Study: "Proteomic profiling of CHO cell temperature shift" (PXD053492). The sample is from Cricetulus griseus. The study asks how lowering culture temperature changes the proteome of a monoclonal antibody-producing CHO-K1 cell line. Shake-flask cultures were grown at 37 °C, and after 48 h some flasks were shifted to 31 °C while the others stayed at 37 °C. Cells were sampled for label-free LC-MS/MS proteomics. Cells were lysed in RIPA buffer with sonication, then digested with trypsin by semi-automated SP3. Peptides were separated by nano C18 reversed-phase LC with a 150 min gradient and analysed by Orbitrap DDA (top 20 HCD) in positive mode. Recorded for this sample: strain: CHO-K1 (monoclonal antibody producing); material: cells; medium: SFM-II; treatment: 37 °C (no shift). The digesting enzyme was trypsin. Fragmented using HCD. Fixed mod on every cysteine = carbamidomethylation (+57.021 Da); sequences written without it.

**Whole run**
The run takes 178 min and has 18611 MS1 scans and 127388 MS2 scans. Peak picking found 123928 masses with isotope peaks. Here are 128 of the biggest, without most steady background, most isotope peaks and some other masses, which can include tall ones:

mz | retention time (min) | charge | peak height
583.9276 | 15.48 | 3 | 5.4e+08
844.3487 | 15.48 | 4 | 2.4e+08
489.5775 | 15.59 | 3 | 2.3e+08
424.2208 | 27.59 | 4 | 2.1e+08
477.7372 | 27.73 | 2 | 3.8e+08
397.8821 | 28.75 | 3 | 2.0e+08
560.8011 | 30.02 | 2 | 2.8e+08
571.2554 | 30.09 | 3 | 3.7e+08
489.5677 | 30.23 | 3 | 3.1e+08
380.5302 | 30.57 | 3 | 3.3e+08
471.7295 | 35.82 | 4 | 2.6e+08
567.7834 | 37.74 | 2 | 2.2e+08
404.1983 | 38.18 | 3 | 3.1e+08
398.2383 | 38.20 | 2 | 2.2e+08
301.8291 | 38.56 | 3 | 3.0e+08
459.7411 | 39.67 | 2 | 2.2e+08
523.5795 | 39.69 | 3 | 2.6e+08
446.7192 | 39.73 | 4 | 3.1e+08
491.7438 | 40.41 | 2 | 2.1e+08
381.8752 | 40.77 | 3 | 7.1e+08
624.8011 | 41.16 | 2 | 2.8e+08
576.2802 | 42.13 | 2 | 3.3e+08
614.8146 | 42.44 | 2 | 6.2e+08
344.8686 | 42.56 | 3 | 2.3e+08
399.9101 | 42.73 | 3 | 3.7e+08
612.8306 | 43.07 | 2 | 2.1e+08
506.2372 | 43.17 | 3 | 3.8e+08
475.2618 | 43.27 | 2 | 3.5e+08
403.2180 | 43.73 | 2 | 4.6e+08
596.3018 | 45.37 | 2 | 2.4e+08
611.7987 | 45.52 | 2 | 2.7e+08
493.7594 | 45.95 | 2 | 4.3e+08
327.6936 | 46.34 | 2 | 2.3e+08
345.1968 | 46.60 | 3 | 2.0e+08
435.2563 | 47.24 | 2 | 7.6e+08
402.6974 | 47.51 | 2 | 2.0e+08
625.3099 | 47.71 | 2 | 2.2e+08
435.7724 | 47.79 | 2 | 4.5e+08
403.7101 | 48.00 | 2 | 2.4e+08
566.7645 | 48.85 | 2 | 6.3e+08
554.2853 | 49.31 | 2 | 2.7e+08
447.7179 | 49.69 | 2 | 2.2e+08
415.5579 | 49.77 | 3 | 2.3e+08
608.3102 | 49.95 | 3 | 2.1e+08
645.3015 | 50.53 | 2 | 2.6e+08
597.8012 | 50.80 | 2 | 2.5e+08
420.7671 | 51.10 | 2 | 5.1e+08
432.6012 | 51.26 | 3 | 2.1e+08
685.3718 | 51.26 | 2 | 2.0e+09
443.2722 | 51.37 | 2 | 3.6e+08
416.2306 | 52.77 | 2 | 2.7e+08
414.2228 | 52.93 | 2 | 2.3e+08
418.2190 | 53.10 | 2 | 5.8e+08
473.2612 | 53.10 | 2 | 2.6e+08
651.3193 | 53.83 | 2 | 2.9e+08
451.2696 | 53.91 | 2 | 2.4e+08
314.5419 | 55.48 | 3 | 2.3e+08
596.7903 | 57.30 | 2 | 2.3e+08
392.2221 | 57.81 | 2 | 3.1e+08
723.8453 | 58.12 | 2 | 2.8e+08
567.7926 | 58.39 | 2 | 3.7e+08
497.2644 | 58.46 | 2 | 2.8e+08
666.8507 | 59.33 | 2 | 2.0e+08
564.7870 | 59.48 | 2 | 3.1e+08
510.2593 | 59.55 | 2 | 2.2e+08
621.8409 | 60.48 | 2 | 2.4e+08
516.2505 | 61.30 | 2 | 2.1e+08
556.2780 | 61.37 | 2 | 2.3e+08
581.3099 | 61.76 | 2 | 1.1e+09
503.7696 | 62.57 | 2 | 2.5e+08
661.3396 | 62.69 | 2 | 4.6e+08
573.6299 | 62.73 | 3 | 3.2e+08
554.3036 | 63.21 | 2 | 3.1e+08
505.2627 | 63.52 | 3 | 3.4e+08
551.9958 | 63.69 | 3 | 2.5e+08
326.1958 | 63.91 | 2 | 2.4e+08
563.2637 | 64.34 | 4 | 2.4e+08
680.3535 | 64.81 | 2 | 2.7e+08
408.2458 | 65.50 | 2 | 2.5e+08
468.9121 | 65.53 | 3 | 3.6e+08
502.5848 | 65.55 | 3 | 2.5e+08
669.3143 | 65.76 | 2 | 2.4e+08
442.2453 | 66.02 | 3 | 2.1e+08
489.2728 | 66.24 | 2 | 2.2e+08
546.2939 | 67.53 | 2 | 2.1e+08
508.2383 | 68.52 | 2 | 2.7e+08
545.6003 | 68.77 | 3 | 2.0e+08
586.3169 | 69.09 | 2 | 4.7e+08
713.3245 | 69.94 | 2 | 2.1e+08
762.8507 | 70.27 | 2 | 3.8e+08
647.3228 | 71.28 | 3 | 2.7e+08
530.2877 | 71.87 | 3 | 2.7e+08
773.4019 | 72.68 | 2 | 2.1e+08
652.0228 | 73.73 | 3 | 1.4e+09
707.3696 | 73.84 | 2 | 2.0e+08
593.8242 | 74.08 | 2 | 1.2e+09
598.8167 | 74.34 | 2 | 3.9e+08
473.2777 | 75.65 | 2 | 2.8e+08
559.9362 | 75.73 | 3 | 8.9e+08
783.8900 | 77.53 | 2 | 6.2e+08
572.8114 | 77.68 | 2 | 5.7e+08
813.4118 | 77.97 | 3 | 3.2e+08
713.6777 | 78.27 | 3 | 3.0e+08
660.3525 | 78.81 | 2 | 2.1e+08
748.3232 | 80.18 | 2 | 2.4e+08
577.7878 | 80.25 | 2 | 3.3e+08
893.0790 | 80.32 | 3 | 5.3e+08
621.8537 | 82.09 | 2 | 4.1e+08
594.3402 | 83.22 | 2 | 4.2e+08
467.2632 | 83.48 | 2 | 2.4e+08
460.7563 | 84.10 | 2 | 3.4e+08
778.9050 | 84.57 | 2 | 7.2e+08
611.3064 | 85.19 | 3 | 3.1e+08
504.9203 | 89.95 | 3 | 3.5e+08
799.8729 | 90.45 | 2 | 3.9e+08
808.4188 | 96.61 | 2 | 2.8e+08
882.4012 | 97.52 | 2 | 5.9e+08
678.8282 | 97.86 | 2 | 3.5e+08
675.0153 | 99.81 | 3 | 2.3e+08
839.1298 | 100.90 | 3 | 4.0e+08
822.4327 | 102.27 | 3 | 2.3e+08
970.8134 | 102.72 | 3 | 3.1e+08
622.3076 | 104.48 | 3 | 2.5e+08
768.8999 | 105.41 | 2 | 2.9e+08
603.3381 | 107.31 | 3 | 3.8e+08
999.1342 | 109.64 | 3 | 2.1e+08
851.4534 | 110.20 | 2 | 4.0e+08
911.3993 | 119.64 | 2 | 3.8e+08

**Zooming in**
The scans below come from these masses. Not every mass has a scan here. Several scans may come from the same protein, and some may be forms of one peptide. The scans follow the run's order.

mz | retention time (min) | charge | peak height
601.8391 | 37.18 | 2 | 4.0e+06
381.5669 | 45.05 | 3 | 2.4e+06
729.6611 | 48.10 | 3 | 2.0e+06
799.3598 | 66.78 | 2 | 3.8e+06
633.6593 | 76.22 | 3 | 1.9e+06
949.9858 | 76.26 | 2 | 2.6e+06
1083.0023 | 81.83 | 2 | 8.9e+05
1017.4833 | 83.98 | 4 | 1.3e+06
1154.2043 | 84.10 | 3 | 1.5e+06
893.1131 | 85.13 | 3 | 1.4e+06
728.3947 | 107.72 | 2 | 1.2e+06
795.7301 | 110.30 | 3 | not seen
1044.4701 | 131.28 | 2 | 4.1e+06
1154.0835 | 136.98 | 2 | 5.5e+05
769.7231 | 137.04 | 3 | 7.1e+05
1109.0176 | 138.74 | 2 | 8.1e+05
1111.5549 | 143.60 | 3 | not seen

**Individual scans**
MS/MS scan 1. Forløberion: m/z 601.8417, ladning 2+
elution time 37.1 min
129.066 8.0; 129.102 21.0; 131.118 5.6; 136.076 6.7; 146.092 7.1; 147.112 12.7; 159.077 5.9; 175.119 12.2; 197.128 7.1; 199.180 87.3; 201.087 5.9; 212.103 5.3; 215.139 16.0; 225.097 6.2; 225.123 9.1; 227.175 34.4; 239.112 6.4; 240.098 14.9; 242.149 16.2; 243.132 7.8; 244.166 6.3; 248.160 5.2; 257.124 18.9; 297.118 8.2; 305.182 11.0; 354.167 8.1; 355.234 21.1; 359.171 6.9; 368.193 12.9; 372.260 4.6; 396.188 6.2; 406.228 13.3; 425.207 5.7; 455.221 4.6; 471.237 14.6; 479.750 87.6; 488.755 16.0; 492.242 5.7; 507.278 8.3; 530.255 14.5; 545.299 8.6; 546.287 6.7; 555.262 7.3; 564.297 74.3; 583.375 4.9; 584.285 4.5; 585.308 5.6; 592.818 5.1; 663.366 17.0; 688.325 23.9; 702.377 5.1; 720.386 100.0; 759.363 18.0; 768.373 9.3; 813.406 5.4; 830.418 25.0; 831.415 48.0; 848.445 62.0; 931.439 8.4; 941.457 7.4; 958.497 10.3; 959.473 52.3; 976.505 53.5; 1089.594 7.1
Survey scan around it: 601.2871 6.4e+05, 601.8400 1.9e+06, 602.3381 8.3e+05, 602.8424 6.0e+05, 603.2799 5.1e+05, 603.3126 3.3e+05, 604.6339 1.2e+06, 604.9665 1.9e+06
Annotation: 147.112 y1; 248.160 y2; 305.182 y3; 406.228 y4; 507.278 y5; 564.297 y6; 663.366 y7; 720.386 y8; 848.445 y9; 976.505 y10; 488.755 y10++; 1089.594 y11; 545.299 y11++; 227.175 b2; 355.234 b3; 129.102 y1-H2O; 546.287 y6-H2O; 702.377 y8-H2O; 831.415 y9-NH3; 958.497 y10-H2O; 959.473 y10-NH3; 479.750 y10-H2O++; 199.180 a2; 159.077 int. GT; 242.149 int. LQ; 257.124 int. QQ
Shortlist:
- LLQQGVGTTGTK | high, 99%
From: MAU2 chromatid cohesion factor homolog (H671_1g1165, A0A061IQY6)

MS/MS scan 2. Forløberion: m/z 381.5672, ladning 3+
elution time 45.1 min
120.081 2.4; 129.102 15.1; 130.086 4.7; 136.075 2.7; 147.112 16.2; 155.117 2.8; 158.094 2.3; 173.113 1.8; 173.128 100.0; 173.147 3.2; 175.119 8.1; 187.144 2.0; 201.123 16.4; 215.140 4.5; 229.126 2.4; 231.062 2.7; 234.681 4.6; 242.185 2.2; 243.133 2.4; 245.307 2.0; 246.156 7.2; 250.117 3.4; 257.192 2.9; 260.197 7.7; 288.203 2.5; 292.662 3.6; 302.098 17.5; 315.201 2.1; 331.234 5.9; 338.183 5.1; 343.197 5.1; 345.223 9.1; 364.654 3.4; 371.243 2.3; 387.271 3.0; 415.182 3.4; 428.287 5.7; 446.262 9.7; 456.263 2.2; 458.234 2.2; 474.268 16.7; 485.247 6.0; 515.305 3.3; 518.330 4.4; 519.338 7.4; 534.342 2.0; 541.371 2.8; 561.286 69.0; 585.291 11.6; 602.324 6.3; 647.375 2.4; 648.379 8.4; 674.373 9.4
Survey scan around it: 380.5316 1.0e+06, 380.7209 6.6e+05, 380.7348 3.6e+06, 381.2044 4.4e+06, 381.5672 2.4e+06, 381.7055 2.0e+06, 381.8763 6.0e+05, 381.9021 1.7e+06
Annotation: 175.119 y1; 246.156 y2; 345.223 y3; 173.113 y3++; 474.268 y4; 602.324 y5; 515.305 y9++; 242.185 b2; 428.287 b4; 541.371 b5; 158.094 y1-NH3; 229.126 y2-NH3; 585.291 y5-NH3; 292.662 y5-H2O++
Shortlist:
- LKSVIQEVAR | high, 99%
From: Protein disulfide-isomerase TMX3 (Tmx3, A0A8C2MSL5)
Looks chimeric with: SLDDALK [z=2] - 147.112 y1; 201.123 b2; 260.197 y2; 331.234 y3; 446.262 y4; 561.286 y5; 674.373 y6

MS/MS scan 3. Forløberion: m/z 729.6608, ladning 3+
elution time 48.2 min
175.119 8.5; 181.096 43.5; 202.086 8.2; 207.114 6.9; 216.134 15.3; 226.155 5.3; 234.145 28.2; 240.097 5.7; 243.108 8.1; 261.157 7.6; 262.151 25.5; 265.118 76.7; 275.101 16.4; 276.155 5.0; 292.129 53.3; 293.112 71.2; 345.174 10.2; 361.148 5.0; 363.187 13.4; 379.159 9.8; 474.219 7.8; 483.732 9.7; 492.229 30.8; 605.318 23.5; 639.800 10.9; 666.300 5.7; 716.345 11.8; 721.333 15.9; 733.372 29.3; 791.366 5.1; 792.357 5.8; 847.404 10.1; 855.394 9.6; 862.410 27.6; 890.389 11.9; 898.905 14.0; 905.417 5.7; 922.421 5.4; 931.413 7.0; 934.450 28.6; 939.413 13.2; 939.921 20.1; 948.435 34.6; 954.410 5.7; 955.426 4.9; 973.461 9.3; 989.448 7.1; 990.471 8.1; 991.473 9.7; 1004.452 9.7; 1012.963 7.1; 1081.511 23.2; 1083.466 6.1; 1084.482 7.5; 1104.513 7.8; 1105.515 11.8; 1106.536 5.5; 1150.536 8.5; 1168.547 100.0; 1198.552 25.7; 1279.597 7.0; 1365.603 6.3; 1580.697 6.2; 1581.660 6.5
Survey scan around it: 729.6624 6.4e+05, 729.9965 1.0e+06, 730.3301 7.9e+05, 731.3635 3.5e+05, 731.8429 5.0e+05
Annotation: 234.145 y2; 363.187 y3; 492.229 y4; 605.318 y5; 733.372 y6; 862.410 y7; 990.471 y8; 1104.513 y9; 293.112 b2; 954.410 b8; 1083.466 b9; 216.134 y2-H2O; 345.174 y3-H2O; 474.219 y4-H2O; 716.345 y6-NH3; 939.413 y16-NH3++; 275.101 b2-H2O; 265.118 a2; 939.921 y16-NH3++ 13C; 991.473 y8 13C
Shortlist:
- YEVSKSEMENQEQIEESK | high, 99%
From: Protein disulfide-isomerase TMX3 (Tmx3, A0A8C2MSL5)

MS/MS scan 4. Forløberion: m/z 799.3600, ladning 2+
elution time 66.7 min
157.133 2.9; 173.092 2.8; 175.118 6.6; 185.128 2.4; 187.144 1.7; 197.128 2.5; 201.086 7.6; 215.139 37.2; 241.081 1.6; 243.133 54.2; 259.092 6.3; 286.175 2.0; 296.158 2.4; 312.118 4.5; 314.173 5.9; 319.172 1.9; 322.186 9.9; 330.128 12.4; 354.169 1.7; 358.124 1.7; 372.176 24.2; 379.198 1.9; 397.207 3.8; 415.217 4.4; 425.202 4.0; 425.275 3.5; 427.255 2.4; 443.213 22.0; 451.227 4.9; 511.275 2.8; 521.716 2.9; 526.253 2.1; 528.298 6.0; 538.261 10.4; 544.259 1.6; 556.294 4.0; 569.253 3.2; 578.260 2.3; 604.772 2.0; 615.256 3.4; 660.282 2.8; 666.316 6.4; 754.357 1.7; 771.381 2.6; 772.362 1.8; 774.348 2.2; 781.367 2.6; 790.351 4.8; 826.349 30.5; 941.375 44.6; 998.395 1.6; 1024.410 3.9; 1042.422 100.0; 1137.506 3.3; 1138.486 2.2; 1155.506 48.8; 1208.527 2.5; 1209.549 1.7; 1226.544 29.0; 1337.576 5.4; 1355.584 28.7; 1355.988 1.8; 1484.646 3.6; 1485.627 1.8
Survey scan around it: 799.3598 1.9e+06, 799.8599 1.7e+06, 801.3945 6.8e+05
Annotation: 175.118 y1; 322.186 y2; 451.227 y3; 538.261 y4; 666.316 y5; 826.349 y6; 941.375 y7; 1042.422 y8; 521.716 y8++; 1155.506 y9; 578.260 y9++; 1226.544 y10; 1355.584 y11; 243.133 b2; 372.176 b3; 443.213 b4; 556.294 b5; 1024.410 y8-H2O; 1137.506 y9-H2O; 1138.486 y9-NH3; 569.253 y9-H2O++; 1208.527 y10-H2O; 604.772 y10-H2O++; 1337.576 y11-H2O; 425.202 b4-H2O; 754.357 b7-H2O; 215.139 a2; 415.217 a4; 528.298 a5; 790.351 precursor-H2O++; 157.133 int. AL-CO; 173.092 int. EA-CO; 185.128 int. AL; 201.086 int. EA; 241.081 int. EE-H2O; 259.092 int. EE; 286.175 int. ALT; 296.158 int. EAL-H2O; 312.118 int. EEA-H2O; 314.173 int. EAL; 330.128 int. EEA
Shortlist:
- LEEALTDCQSEFR | high, 99%
From: Glutathione S-transferase omega (Gsto1, A0A9J7FQF3)

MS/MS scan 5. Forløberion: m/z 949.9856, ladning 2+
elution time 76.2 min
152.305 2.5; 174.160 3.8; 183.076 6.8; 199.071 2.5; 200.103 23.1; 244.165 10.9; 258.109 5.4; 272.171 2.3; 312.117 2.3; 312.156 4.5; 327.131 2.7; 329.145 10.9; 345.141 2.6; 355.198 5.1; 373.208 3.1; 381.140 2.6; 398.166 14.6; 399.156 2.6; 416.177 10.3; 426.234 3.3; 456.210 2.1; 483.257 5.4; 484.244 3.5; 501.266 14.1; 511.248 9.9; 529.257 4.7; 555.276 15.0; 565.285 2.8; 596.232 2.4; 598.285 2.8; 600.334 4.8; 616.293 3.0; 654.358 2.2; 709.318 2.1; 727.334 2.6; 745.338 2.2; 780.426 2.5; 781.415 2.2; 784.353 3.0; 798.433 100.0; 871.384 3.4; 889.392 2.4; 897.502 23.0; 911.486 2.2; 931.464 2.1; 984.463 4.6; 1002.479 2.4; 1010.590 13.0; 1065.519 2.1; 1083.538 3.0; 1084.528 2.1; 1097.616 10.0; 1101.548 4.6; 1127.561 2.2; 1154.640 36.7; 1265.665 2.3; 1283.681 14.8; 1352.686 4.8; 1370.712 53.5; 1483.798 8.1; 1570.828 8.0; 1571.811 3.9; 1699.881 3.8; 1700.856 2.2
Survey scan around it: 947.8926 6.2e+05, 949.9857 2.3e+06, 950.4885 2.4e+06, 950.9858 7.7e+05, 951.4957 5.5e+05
Annotation: 244.165 y2; 373.208 y3; 501.266 y4; 600.334 y5; 798.433 y7; 897.502 y8; 1010.590 y9; 1097.616 y10; 1154.640 y11; 1283.681 y12; 1370.712 y13; 1483.798 y14; 1570.828 y15; 1699.881 y16; 200.103 b2; 329.145 b3; 416.177 b4; 529.257 b5; 616.293 b6; 745.338 b7; 889.392 b9; 1002.479 b10; 1101.548 b11; 355.198 y3-H2O; 483.257 y4-H2O; 484.244 y4-NH3; 780.426 y7-H2O; 1265.665 y12-H2O; 183.076 b2-NH3; 312.117 b3-NH3; 398.166 b4-H2O; 511.248 b5-H2O; 598.285 b6-H2O; 784.353 b8-H2O; 871.384 b9-H2O; 984.463 b10-H2O; 1083.538 b11-H2O; 258.109 int. QE; 327.131 int. QES-H2O; 345.141 int. QES; 426.234 int. PTVQ; 555.276 int. PTVQE
Shortlist:
- AQESISEGSLVPTVQEPK | high, 99%
From: Protein disulfide-isomerase TMX3 (Tmx3, A0A8C2MSL5)

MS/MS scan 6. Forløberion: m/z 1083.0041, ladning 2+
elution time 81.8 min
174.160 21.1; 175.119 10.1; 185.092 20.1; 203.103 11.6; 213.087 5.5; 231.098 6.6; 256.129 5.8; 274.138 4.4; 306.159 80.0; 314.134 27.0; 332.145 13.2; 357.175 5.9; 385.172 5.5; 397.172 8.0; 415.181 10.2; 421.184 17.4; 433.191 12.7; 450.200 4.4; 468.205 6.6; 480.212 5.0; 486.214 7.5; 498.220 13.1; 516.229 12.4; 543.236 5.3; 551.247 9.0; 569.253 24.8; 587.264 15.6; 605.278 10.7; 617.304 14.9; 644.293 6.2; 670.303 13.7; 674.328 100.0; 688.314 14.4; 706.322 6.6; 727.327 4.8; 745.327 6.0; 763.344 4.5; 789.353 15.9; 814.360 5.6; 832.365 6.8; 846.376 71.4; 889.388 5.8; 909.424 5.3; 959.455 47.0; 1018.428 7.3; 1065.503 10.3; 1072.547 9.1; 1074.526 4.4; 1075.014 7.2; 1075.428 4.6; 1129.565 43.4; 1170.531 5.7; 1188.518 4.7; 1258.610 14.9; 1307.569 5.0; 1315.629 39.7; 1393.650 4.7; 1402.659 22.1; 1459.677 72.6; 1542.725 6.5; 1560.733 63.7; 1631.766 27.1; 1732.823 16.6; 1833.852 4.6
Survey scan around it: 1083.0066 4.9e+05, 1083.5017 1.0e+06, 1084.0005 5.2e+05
Annotation: 175.119 y1; 306.159 y2; 421.184 y3; 617.304 y5; 674.328 y6; 789.353 y7; 846.376 y8; 959.455 y9; 1072.547 y10; 1129.565 y11; 1258.610 y12; 1315.629 y13; 1402.659 y14; 1459.677 y15; 1560.733 y16; 1631.766 y17; 1732.823 y18; 1833.852 y19; 203.103 b2; 332.145 b3; 433.191 b4; 605.278 b6; 706.322 b7; 763.344 b8; 1542.725 y16-H2O; 185.092 b2-H2O; 314.134 b3-H2O; 415.181 b4-H2O; 516.229 b5-H2O; 587.264 b6-H2O; 688.314 b7-H2O; 745.327 b8-H2O; 832.365 b9-H2O; 889.388 b10-H2O; 1018.428 b11-H2O; 1188.518 b13-H2O; 213.087 int. TE-H2O; 231.098 int. TE; 256.129 int. TTA-H2O; 274.138 int. TTA; 357.175 int. GEGL
Shortlist:
- TTETTATGSGEGLLGDGPVDMR | high, 99%
From: MAU2 chromatid cohesion factor homolog (H671_1g1165, A0A061IQY6)

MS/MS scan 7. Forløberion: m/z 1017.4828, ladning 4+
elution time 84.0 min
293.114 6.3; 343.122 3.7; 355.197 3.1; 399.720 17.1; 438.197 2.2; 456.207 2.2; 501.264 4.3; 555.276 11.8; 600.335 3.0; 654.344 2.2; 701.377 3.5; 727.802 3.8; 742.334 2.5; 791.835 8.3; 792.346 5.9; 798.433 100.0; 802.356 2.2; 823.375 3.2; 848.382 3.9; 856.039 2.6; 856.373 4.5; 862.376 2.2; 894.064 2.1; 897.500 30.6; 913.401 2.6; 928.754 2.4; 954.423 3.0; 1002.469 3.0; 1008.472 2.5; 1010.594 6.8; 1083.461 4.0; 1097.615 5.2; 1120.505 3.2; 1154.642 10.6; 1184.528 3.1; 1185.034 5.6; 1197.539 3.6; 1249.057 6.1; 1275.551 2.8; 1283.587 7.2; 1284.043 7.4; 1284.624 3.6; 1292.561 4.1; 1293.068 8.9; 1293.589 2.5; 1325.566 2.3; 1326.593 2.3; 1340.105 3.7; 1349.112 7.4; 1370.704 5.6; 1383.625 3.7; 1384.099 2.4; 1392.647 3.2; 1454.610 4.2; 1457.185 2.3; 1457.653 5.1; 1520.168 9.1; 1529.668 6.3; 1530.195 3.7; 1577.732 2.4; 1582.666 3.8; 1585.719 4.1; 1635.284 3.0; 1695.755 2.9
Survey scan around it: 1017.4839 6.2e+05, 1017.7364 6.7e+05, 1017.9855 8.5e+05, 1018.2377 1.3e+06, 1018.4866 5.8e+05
Relative to scan 3, the neutral mass is about 1879.94 Da heavier. Shared peaks include that scan's b2, b8 and b9.
Annotation: 501.264 y4; 600.335 y5; 701.377 y6; 798.433 y7; 399.720 y7++; 897.500 y8; 1010.594 y9; 1097.615 y10; 1154.642 y11; 1370.704 y13; 293.114 b2; 823.375 b7; 954.423 b8; 1083.461 b9; 1325.566 b11; 1454.610 b12; 727.802 b12++; 1582.666 b13; 791.835 b13++; 1695.755 b14; 848.382 b14++; 1120.505 b19++; 1184.528 b20++; 1249.057 b21++; 1292.561 b22++; 1349.112 b23++; 1392.647 b24++; 928.754 b24+++; 1585.719 b28++; 355.197 y3-H2O; 1283.587 b22-H2O++; 1284.043 b22-NH3++; 1340.105 b23-H2O++; 1383.625 b24-H2O++; 1384.099 b24-NH3++; 1520.168 b27-H2O++; 555.276 int. PTVQE; 1185.034 b20++ 13C; 1293.068 b22++ 13C
Shortlist:
- YEVSKSEMENQEQIEESKAQESISEGSLVPTVQEPK | high, 99%
From: Protein disulfide-isomerase TMX3 (Tmx3, A0A8C2MSL5)

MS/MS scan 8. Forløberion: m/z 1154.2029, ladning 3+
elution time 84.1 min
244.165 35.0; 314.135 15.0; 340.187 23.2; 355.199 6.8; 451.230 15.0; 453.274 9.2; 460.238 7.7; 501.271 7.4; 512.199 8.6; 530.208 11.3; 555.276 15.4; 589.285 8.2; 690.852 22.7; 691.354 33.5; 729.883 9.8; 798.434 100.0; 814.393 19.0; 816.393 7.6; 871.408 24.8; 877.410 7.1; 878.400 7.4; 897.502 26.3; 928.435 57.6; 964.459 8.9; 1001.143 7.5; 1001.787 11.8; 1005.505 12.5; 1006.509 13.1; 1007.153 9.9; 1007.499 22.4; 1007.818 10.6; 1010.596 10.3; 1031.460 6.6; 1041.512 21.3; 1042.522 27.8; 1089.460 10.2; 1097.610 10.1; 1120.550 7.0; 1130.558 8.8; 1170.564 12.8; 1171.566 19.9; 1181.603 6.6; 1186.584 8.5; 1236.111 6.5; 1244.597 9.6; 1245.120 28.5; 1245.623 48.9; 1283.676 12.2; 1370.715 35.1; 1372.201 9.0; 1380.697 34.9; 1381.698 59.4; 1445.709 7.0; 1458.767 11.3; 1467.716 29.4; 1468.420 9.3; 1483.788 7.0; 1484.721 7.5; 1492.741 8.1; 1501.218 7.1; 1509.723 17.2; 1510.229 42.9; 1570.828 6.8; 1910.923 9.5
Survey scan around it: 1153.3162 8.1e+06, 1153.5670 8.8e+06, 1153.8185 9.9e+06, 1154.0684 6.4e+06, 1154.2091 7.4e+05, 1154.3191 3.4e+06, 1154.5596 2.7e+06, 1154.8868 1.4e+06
Against scan 7, this peptide measures about 606.32 Da lighter. The peaks in common include scan 7's y4, y7, y8, y9, y10 and y13. Shifted by that mass: scan 7's b14 to 1089.460 (b9 here).
Annotation: 244.165 y2; 501.271 y4; 798.434 y7; 897.502 y8; 1010.596 y9; 1097.610 y10; 1283.676 y12; 1370.715 y13; 1483.788 y14; 1570.828 y15; 1186.584 y22++; 1492.741 y27++; 1089.460 b9; 355.199 y3-H2O; 1005.505 y19-NH3++; 555.276 int. PTVQE
Shortlist:
- SEMENQEQIEESKAQESISEGSLVPTVQEPK | fairly high, 90%
From: Protein disulfide-isomerase TMX3 (Tmx3, A0A8C2MSL5)

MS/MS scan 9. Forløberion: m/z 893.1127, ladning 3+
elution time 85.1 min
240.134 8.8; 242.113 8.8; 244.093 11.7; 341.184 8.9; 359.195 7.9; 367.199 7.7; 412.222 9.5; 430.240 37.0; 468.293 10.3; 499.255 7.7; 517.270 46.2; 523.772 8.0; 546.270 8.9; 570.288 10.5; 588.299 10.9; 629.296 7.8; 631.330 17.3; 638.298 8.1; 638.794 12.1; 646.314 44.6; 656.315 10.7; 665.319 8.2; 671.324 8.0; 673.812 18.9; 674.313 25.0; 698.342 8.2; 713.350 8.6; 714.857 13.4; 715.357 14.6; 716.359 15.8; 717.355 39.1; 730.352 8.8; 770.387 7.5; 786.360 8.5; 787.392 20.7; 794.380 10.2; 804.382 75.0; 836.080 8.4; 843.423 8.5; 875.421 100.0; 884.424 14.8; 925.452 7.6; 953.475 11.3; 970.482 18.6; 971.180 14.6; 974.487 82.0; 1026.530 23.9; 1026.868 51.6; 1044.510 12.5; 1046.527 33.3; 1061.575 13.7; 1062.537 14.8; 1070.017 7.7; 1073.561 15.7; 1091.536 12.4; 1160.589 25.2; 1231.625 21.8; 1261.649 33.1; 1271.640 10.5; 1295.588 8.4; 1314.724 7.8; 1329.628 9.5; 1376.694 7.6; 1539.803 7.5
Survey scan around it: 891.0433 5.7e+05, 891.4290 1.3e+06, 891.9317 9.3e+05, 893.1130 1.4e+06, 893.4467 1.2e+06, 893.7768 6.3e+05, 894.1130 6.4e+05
Annotation: 430.240 y4; 646.314 y6; 717.355 y7; 804.382 y8; 875.421 y9; 974.487 y10; 1073.561 y11; 1160.589 y12; 1231.625 y13; 359.195 b4; 588.299 b7; 716.359 b8; 787.392 b9; 629.296 y6-NH3; 242.113 b3-H2O; 341.184 b4-H2O; 412.222 b5-H2O; 499.255 b6-H2O; 570.288 b7-H2O; 698.342 b8-H2O; 1329.628 b15-H2O
Shortlist:
- GTTVASAQASSTPTSVASVVASAESPASR | high, 99%
From: MAU2 chromatid cohesion factor homolog (H671_1g1165, A0A061IQY6)

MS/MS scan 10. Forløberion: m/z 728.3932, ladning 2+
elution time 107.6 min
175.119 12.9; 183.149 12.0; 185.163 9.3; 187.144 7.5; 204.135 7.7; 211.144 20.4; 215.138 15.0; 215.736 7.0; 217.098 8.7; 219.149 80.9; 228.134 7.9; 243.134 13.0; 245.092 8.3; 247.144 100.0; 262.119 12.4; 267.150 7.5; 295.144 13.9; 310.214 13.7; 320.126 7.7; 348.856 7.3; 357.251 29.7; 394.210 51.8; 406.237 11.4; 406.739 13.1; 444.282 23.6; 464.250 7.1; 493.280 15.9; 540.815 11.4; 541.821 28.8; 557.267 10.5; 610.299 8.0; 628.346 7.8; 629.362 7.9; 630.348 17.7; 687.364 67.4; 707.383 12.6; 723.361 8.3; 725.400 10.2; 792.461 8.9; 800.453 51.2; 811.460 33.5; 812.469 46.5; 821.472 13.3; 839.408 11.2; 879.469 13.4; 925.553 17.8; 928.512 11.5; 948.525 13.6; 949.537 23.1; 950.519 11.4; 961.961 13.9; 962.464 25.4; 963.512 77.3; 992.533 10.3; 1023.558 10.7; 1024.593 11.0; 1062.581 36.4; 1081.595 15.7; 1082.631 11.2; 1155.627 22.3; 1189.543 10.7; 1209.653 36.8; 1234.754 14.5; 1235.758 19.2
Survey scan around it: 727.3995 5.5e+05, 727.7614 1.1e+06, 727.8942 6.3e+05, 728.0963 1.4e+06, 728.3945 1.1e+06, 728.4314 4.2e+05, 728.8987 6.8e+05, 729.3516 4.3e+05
Annotation: 357.251 y3; 444.282 y4; 630.348 y6; 687.364 y7; 800.453 y8; 963.512 y9; 1062.581 y10; 1209.653 y11; 247.144 b2; 394.210 b3; 493.280 b4; 219.149 a2; 183.149 int. PL-CO; 211.144 int. PL; 228.134 int. IGG; 267.150 int. FF-CO; 295.144 int. FF
Shortlist:
- VFFVYIGGESPLK | high, 99%
From: Protein disulfide-isomerase TMX3 (Tmx3, A0A8C2MSL5)

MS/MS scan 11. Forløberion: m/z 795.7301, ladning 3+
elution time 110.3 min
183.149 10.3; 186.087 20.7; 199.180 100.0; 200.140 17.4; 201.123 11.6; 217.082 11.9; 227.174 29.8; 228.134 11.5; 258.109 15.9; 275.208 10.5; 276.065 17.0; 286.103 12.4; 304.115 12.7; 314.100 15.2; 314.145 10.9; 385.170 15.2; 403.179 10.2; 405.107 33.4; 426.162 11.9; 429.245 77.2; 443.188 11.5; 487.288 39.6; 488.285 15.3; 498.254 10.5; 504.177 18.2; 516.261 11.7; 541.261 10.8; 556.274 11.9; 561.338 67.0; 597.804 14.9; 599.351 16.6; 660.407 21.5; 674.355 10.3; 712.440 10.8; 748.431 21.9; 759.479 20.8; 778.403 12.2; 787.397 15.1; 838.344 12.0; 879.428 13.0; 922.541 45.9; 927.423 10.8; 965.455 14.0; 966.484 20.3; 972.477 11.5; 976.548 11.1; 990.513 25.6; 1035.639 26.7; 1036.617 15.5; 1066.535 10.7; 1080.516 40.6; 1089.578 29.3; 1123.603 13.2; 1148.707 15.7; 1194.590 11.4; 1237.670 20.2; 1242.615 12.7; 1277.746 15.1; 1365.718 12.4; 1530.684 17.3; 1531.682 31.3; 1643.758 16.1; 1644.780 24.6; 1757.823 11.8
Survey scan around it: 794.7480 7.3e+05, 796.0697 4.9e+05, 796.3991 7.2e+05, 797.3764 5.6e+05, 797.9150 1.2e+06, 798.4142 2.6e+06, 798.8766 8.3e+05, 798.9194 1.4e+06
Annotation: 275.208 y2; 487.288 y4; 965.455 y8; 1530.684 y12; 1643.758 y13; 227.174 b2; 199.180 a2; 1531.682 y12 13C
Shortlist:
- LISESVIICEYLDEAYPDKK | fairly high, 90%
From: Glutathione S-transferase omega (Gsto1, A0A9J7FQF3)

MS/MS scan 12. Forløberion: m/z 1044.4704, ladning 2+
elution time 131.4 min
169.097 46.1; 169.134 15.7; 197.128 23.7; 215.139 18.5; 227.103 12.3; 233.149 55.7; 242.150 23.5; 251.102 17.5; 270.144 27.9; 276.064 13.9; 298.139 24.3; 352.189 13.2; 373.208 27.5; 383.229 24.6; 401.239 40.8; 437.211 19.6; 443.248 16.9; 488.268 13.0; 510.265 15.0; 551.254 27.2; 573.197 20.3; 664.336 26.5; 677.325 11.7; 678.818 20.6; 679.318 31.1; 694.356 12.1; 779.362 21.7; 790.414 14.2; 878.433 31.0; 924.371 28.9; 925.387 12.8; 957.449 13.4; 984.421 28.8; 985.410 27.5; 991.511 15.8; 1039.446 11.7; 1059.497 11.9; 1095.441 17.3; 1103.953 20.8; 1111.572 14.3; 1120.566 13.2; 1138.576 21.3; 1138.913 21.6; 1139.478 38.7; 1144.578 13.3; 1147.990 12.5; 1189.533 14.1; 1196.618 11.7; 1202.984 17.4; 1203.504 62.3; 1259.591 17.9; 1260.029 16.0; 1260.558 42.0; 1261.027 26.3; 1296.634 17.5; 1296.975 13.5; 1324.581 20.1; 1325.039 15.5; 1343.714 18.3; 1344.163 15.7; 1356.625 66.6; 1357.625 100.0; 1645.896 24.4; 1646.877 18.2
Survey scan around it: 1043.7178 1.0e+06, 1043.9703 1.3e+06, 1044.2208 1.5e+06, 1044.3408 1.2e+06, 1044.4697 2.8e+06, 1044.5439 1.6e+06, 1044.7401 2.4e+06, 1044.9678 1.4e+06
Annotation: 352.189 y3; 924.371 y8; 694.356 b6; 677.325 b6-NH3; 790.414 b7-NH3
Shortlist:
- GFVNLYLQDNPEACDYGL | low, 60%
From: Glutathione S-transferase omega (Gsto1, A0A9J7FQF3), if the peptide is right

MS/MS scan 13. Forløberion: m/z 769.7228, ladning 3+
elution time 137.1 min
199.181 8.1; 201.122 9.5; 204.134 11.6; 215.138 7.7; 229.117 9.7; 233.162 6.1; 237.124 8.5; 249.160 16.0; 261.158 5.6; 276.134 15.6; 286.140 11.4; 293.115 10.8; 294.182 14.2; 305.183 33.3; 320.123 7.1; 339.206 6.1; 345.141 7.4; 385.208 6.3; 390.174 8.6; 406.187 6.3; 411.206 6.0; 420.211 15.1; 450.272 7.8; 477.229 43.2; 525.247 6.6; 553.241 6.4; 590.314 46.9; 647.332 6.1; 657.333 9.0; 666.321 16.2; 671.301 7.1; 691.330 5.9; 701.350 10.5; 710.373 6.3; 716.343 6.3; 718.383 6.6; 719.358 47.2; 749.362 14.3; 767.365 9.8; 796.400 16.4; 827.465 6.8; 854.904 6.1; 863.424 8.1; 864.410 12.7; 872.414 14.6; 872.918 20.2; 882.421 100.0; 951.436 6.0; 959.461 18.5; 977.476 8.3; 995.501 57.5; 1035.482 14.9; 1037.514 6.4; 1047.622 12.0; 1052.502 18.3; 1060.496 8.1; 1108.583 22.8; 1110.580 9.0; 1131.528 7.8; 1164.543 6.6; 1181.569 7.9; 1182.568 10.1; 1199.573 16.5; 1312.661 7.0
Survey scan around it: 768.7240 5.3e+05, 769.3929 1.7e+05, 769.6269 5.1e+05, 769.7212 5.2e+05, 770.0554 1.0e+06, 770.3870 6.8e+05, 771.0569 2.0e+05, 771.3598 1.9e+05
Annotation: 204.134 y2; 305.183 y3; 420.211 y4; 477.229 y5; 590.314 y6; 719.358 y7; 882.421 y8; 1108.583 y10; 276.134 b2; 390.174 b3; 553.241 b4; 666.321 b5; 767.365 b6; 995.501 b8; 1052.502 b9; 1199.573 b10; 1312.661 b11; 701.350 y7-H2O; 864.410 y8-H2O; 749.362 b6-H2O; 863.424 b7-NH3; 977.476 b8-H2O; 1035.482 b9-NH3; 1181.569 b10-H2O; 525.247 a4; 201.122 int. LD-CO; 215.138 int. LT; 229.117 int. LD; 261.158 int. FL; 286.140 int. LDG; 293.115 int. YE; 320.123 int. DGF; 1182.568 b10-H2O 13C
Shortlist:
- FQNYLTLDGFLLYELGDTGK | high, 99%
From: Protein disulfide-isomerase TMX3 (Tmx3, A0A8C2MSL5)

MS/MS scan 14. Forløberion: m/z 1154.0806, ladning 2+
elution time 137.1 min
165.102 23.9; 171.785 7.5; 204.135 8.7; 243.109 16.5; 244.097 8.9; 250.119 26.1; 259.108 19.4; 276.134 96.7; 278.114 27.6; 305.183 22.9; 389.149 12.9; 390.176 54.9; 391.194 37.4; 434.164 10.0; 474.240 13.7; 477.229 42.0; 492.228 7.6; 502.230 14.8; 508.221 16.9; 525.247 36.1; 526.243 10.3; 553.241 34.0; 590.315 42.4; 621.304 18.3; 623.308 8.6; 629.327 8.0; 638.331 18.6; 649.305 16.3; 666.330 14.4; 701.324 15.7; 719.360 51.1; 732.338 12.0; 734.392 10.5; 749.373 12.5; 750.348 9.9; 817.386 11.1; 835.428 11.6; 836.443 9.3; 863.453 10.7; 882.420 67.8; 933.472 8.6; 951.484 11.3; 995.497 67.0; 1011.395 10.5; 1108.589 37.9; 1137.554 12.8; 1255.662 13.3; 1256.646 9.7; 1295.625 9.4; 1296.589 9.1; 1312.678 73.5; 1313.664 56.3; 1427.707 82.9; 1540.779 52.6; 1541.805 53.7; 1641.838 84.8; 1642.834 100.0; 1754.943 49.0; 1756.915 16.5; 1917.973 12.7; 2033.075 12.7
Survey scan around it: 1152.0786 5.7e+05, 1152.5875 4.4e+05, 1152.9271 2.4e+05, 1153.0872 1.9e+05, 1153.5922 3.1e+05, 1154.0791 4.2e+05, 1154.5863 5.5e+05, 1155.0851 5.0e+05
Same neutral mass as scan 13, in a different charge state and at about the same time. Recurring here: that scan's b11, y2, y3, y5, y6, y7, y8 and y10.
Annotation: 204.135 y2; 305.183 y3; 477.229 y5; 590.315 y6; 719.360 y7; 882.420 y8; 1108.589 y10; 1255.662 y11; 1427.707 y13; 1540.779 y14; 1641.838 y15; 1754.943 y16; 1917.973 y17; 276.134 b2; 390.176 b3; 553.241 b4; 666.330 b5; 995.497 b8; 1312.678 b11; 259.108 b2-NH3; 649.305 b5-NH3; 749.373 b6-H2O; 750.348 b6-NH3; 1295.625 b11-NH3; 525.247 a4; 638.331 a5; 243.109 int. QN; 250.119 int. NY-CO; 278.114 int. NY; 1642.834 y15 13C
Shortlist:
- FQNYLTLDGFLLYELGDTGK | high, 99%
From: Protein disulfide-isomerase TMX3 (Tmx3, A0A8C2MSL5)

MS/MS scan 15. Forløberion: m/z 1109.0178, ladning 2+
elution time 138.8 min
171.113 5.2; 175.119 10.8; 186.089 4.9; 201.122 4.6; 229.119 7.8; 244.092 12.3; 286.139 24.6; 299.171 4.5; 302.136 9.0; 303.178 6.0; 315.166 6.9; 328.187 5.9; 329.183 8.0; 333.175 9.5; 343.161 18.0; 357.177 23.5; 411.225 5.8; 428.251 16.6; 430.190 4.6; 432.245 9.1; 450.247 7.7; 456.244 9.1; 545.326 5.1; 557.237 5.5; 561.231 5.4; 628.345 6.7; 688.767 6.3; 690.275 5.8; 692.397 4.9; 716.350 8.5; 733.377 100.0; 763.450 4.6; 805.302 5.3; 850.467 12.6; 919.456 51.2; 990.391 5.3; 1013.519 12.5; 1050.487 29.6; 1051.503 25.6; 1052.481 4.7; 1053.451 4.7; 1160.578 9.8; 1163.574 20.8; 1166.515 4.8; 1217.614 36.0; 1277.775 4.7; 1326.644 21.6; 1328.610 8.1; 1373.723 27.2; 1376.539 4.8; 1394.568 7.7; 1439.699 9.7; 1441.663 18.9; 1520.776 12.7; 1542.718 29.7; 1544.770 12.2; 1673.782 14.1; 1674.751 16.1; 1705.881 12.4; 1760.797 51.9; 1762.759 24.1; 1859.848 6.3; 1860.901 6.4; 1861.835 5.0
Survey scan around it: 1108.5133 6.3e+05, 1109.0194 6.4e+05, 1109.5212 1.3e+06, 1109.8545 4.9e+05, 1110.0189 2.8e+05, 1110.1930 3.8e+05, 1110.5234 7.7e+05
Annotation: 175.119 y1; 303.178 y2; 450.247 y3; 733.377 y5; 919.456 y6; 1050.487 y7; 1163.574 y8; 1326.644 y9; 1441.663 y10; 1542.718 y11; 1673.782 y12; 1760.797 y13; 1859.848 y14; 171.113 b2; 286.139 b3; 357.177 b4; 456.244 b5; 1053.451 b10; 716.350 y5-NH3; 329.183 a4; 428.251 a5; 244.092 int. GDA; 343.161 int. GDAV
Shortlist:
- IGDAVSMTDYLMWPWFQR at M+1 | high, 99%
From: Glutathione S-transferase omega (Gsto1, A0A9J7FQF3)

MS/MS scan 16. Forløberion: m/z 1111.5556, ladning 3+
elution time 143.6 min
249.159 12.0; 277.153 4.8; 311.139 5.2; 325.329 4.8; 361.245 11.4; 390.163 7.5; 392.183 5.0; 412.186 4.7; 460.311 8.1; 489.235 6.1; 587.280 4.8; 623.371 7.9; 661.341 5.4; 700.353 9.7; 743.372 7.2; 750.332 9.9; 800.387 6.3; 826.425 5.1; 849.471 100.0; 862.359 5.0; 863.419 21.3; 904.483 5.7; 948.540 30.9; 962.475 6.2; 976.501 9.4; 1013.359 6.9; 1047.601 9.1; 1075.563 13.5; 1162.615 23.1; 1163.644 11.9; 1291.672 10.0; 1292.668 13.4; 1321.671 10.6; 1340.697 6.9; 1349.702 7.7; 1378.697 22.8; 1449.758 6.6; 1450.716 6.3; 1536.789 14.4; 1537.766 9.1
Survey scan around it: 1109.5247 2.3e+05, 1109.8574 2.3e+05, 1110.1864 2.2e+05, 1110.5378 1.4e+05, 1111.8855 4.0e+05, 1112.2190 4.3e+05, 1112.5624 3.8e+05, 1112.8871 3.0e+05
Annotation: 361.245 y3; 460.311 y4; 623.371 y5; 849.471 y7; 948.540 y8; 1047.601 y9; 1162.615 y10; 1291.672 y11; 1378.697 y12; 1449.758 y13; 1536.789 y14; 277.153 b2; 392.183 b3; 750.332 b7; 863.419 b8; 976.501 b9; 1075.563 b10; 1321.671 b12-H2O; 249.159 a2; 311.139 int. YF; 390.163 int. PEY; 412.186 int. TYF; 489.235 int. VPEY; 1292.668 y11 13C
Shortlist:
- YIDAASELIVYTYFFSASEDVVPEYVTLK | high, 99%
From: Protein disulfide-isomerase TMX3 (Tmx3, A0A8C2MSL5)

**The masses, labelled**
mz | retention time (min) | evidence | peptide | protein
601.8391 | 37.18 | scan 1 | LLQQGVGTTGTK | MAU2 chromatid cohesion factor homolog (A0A061IQY6)
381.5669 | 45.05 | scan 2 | LKSVIQEVAR | Tmx3
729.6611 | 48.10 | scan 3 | YEVSKSEMENQEQIEESK | Tmx3
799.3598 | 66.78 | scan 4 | LEEALTDCQSEFR | Gsto1
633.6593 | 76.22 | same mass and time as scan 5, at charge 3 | AQESISEGSLVPTVQEPK | Tmx3
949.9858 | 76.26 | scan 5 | AQESISEGSLVPTVQEPK | Tmx3
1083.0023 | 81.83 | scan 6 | TTETTATGSGEGLLGDGPVDMR | MAU2 chromatid cohesion factor homolog (A0A061IQY6)
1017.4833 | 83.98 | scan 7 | YEVSKSEMENQEQIEESKAQESISEGSLVPTVQEPK | Tmx3
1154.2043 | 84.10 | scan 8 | SEMENQEQIEESKAQESISEGSLVPTVQEPK | Tmx3
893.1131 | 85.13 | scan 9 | GTTVASAQASSTPTSVASVVASAESPASR | MAU2 chromatid cohesion factor homolog (A0A061IQY6)
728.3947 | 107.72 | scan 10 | VFFVYIGGESPLK | Tmx3
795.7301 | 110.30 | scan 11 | LISESVIICEYLDEAYPDKK | Gsto1
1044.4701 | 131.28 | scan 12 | GFVNLYLQDNPEACDYGL (uncertain) | Gsto1, if the peptide is right
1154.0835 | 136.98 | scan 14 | FQNYLTLDGFLLYELGDTGK | Tmx3
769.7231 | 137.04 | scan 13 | FQNYLTLDGFLLYELGDTGK | Tmx3
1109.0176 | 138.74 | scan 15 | IGDAVSMTDYLMWPWFQR at M+1 | Gsto1
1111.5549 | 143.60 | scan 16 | YIDAASELIVYTYFFSASEDVVPEYVTLK | Tmx3

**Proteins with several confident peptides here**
- Scans 1, 6 and 9: 3 peptides of MAU2 chromatid cohesion factor homolog (H671_1g1165, A0A061IQY6). These scans cover residues 517-538, 767-795 and 930-941 of its 1085 residues.
- Scans 2, 3, 5, 7, 8, 10, 13, 14 and 16: 8 peptides of Protein disulfide-isomerase TMX3 (Tmx3, A0A8C2MSL5). These scans cover residues 159-171, 174-202, 235-254, 273-282 and 417-452 of its 460 residues.
- Scans 4, 11 and 15: 3 peptides of Glutathione S-transferase omega (Gsto1, A0A9J7FQF3). These scans cover residues 82-101 and 152-182 of its 240 residues. Scan 12 may belong here too.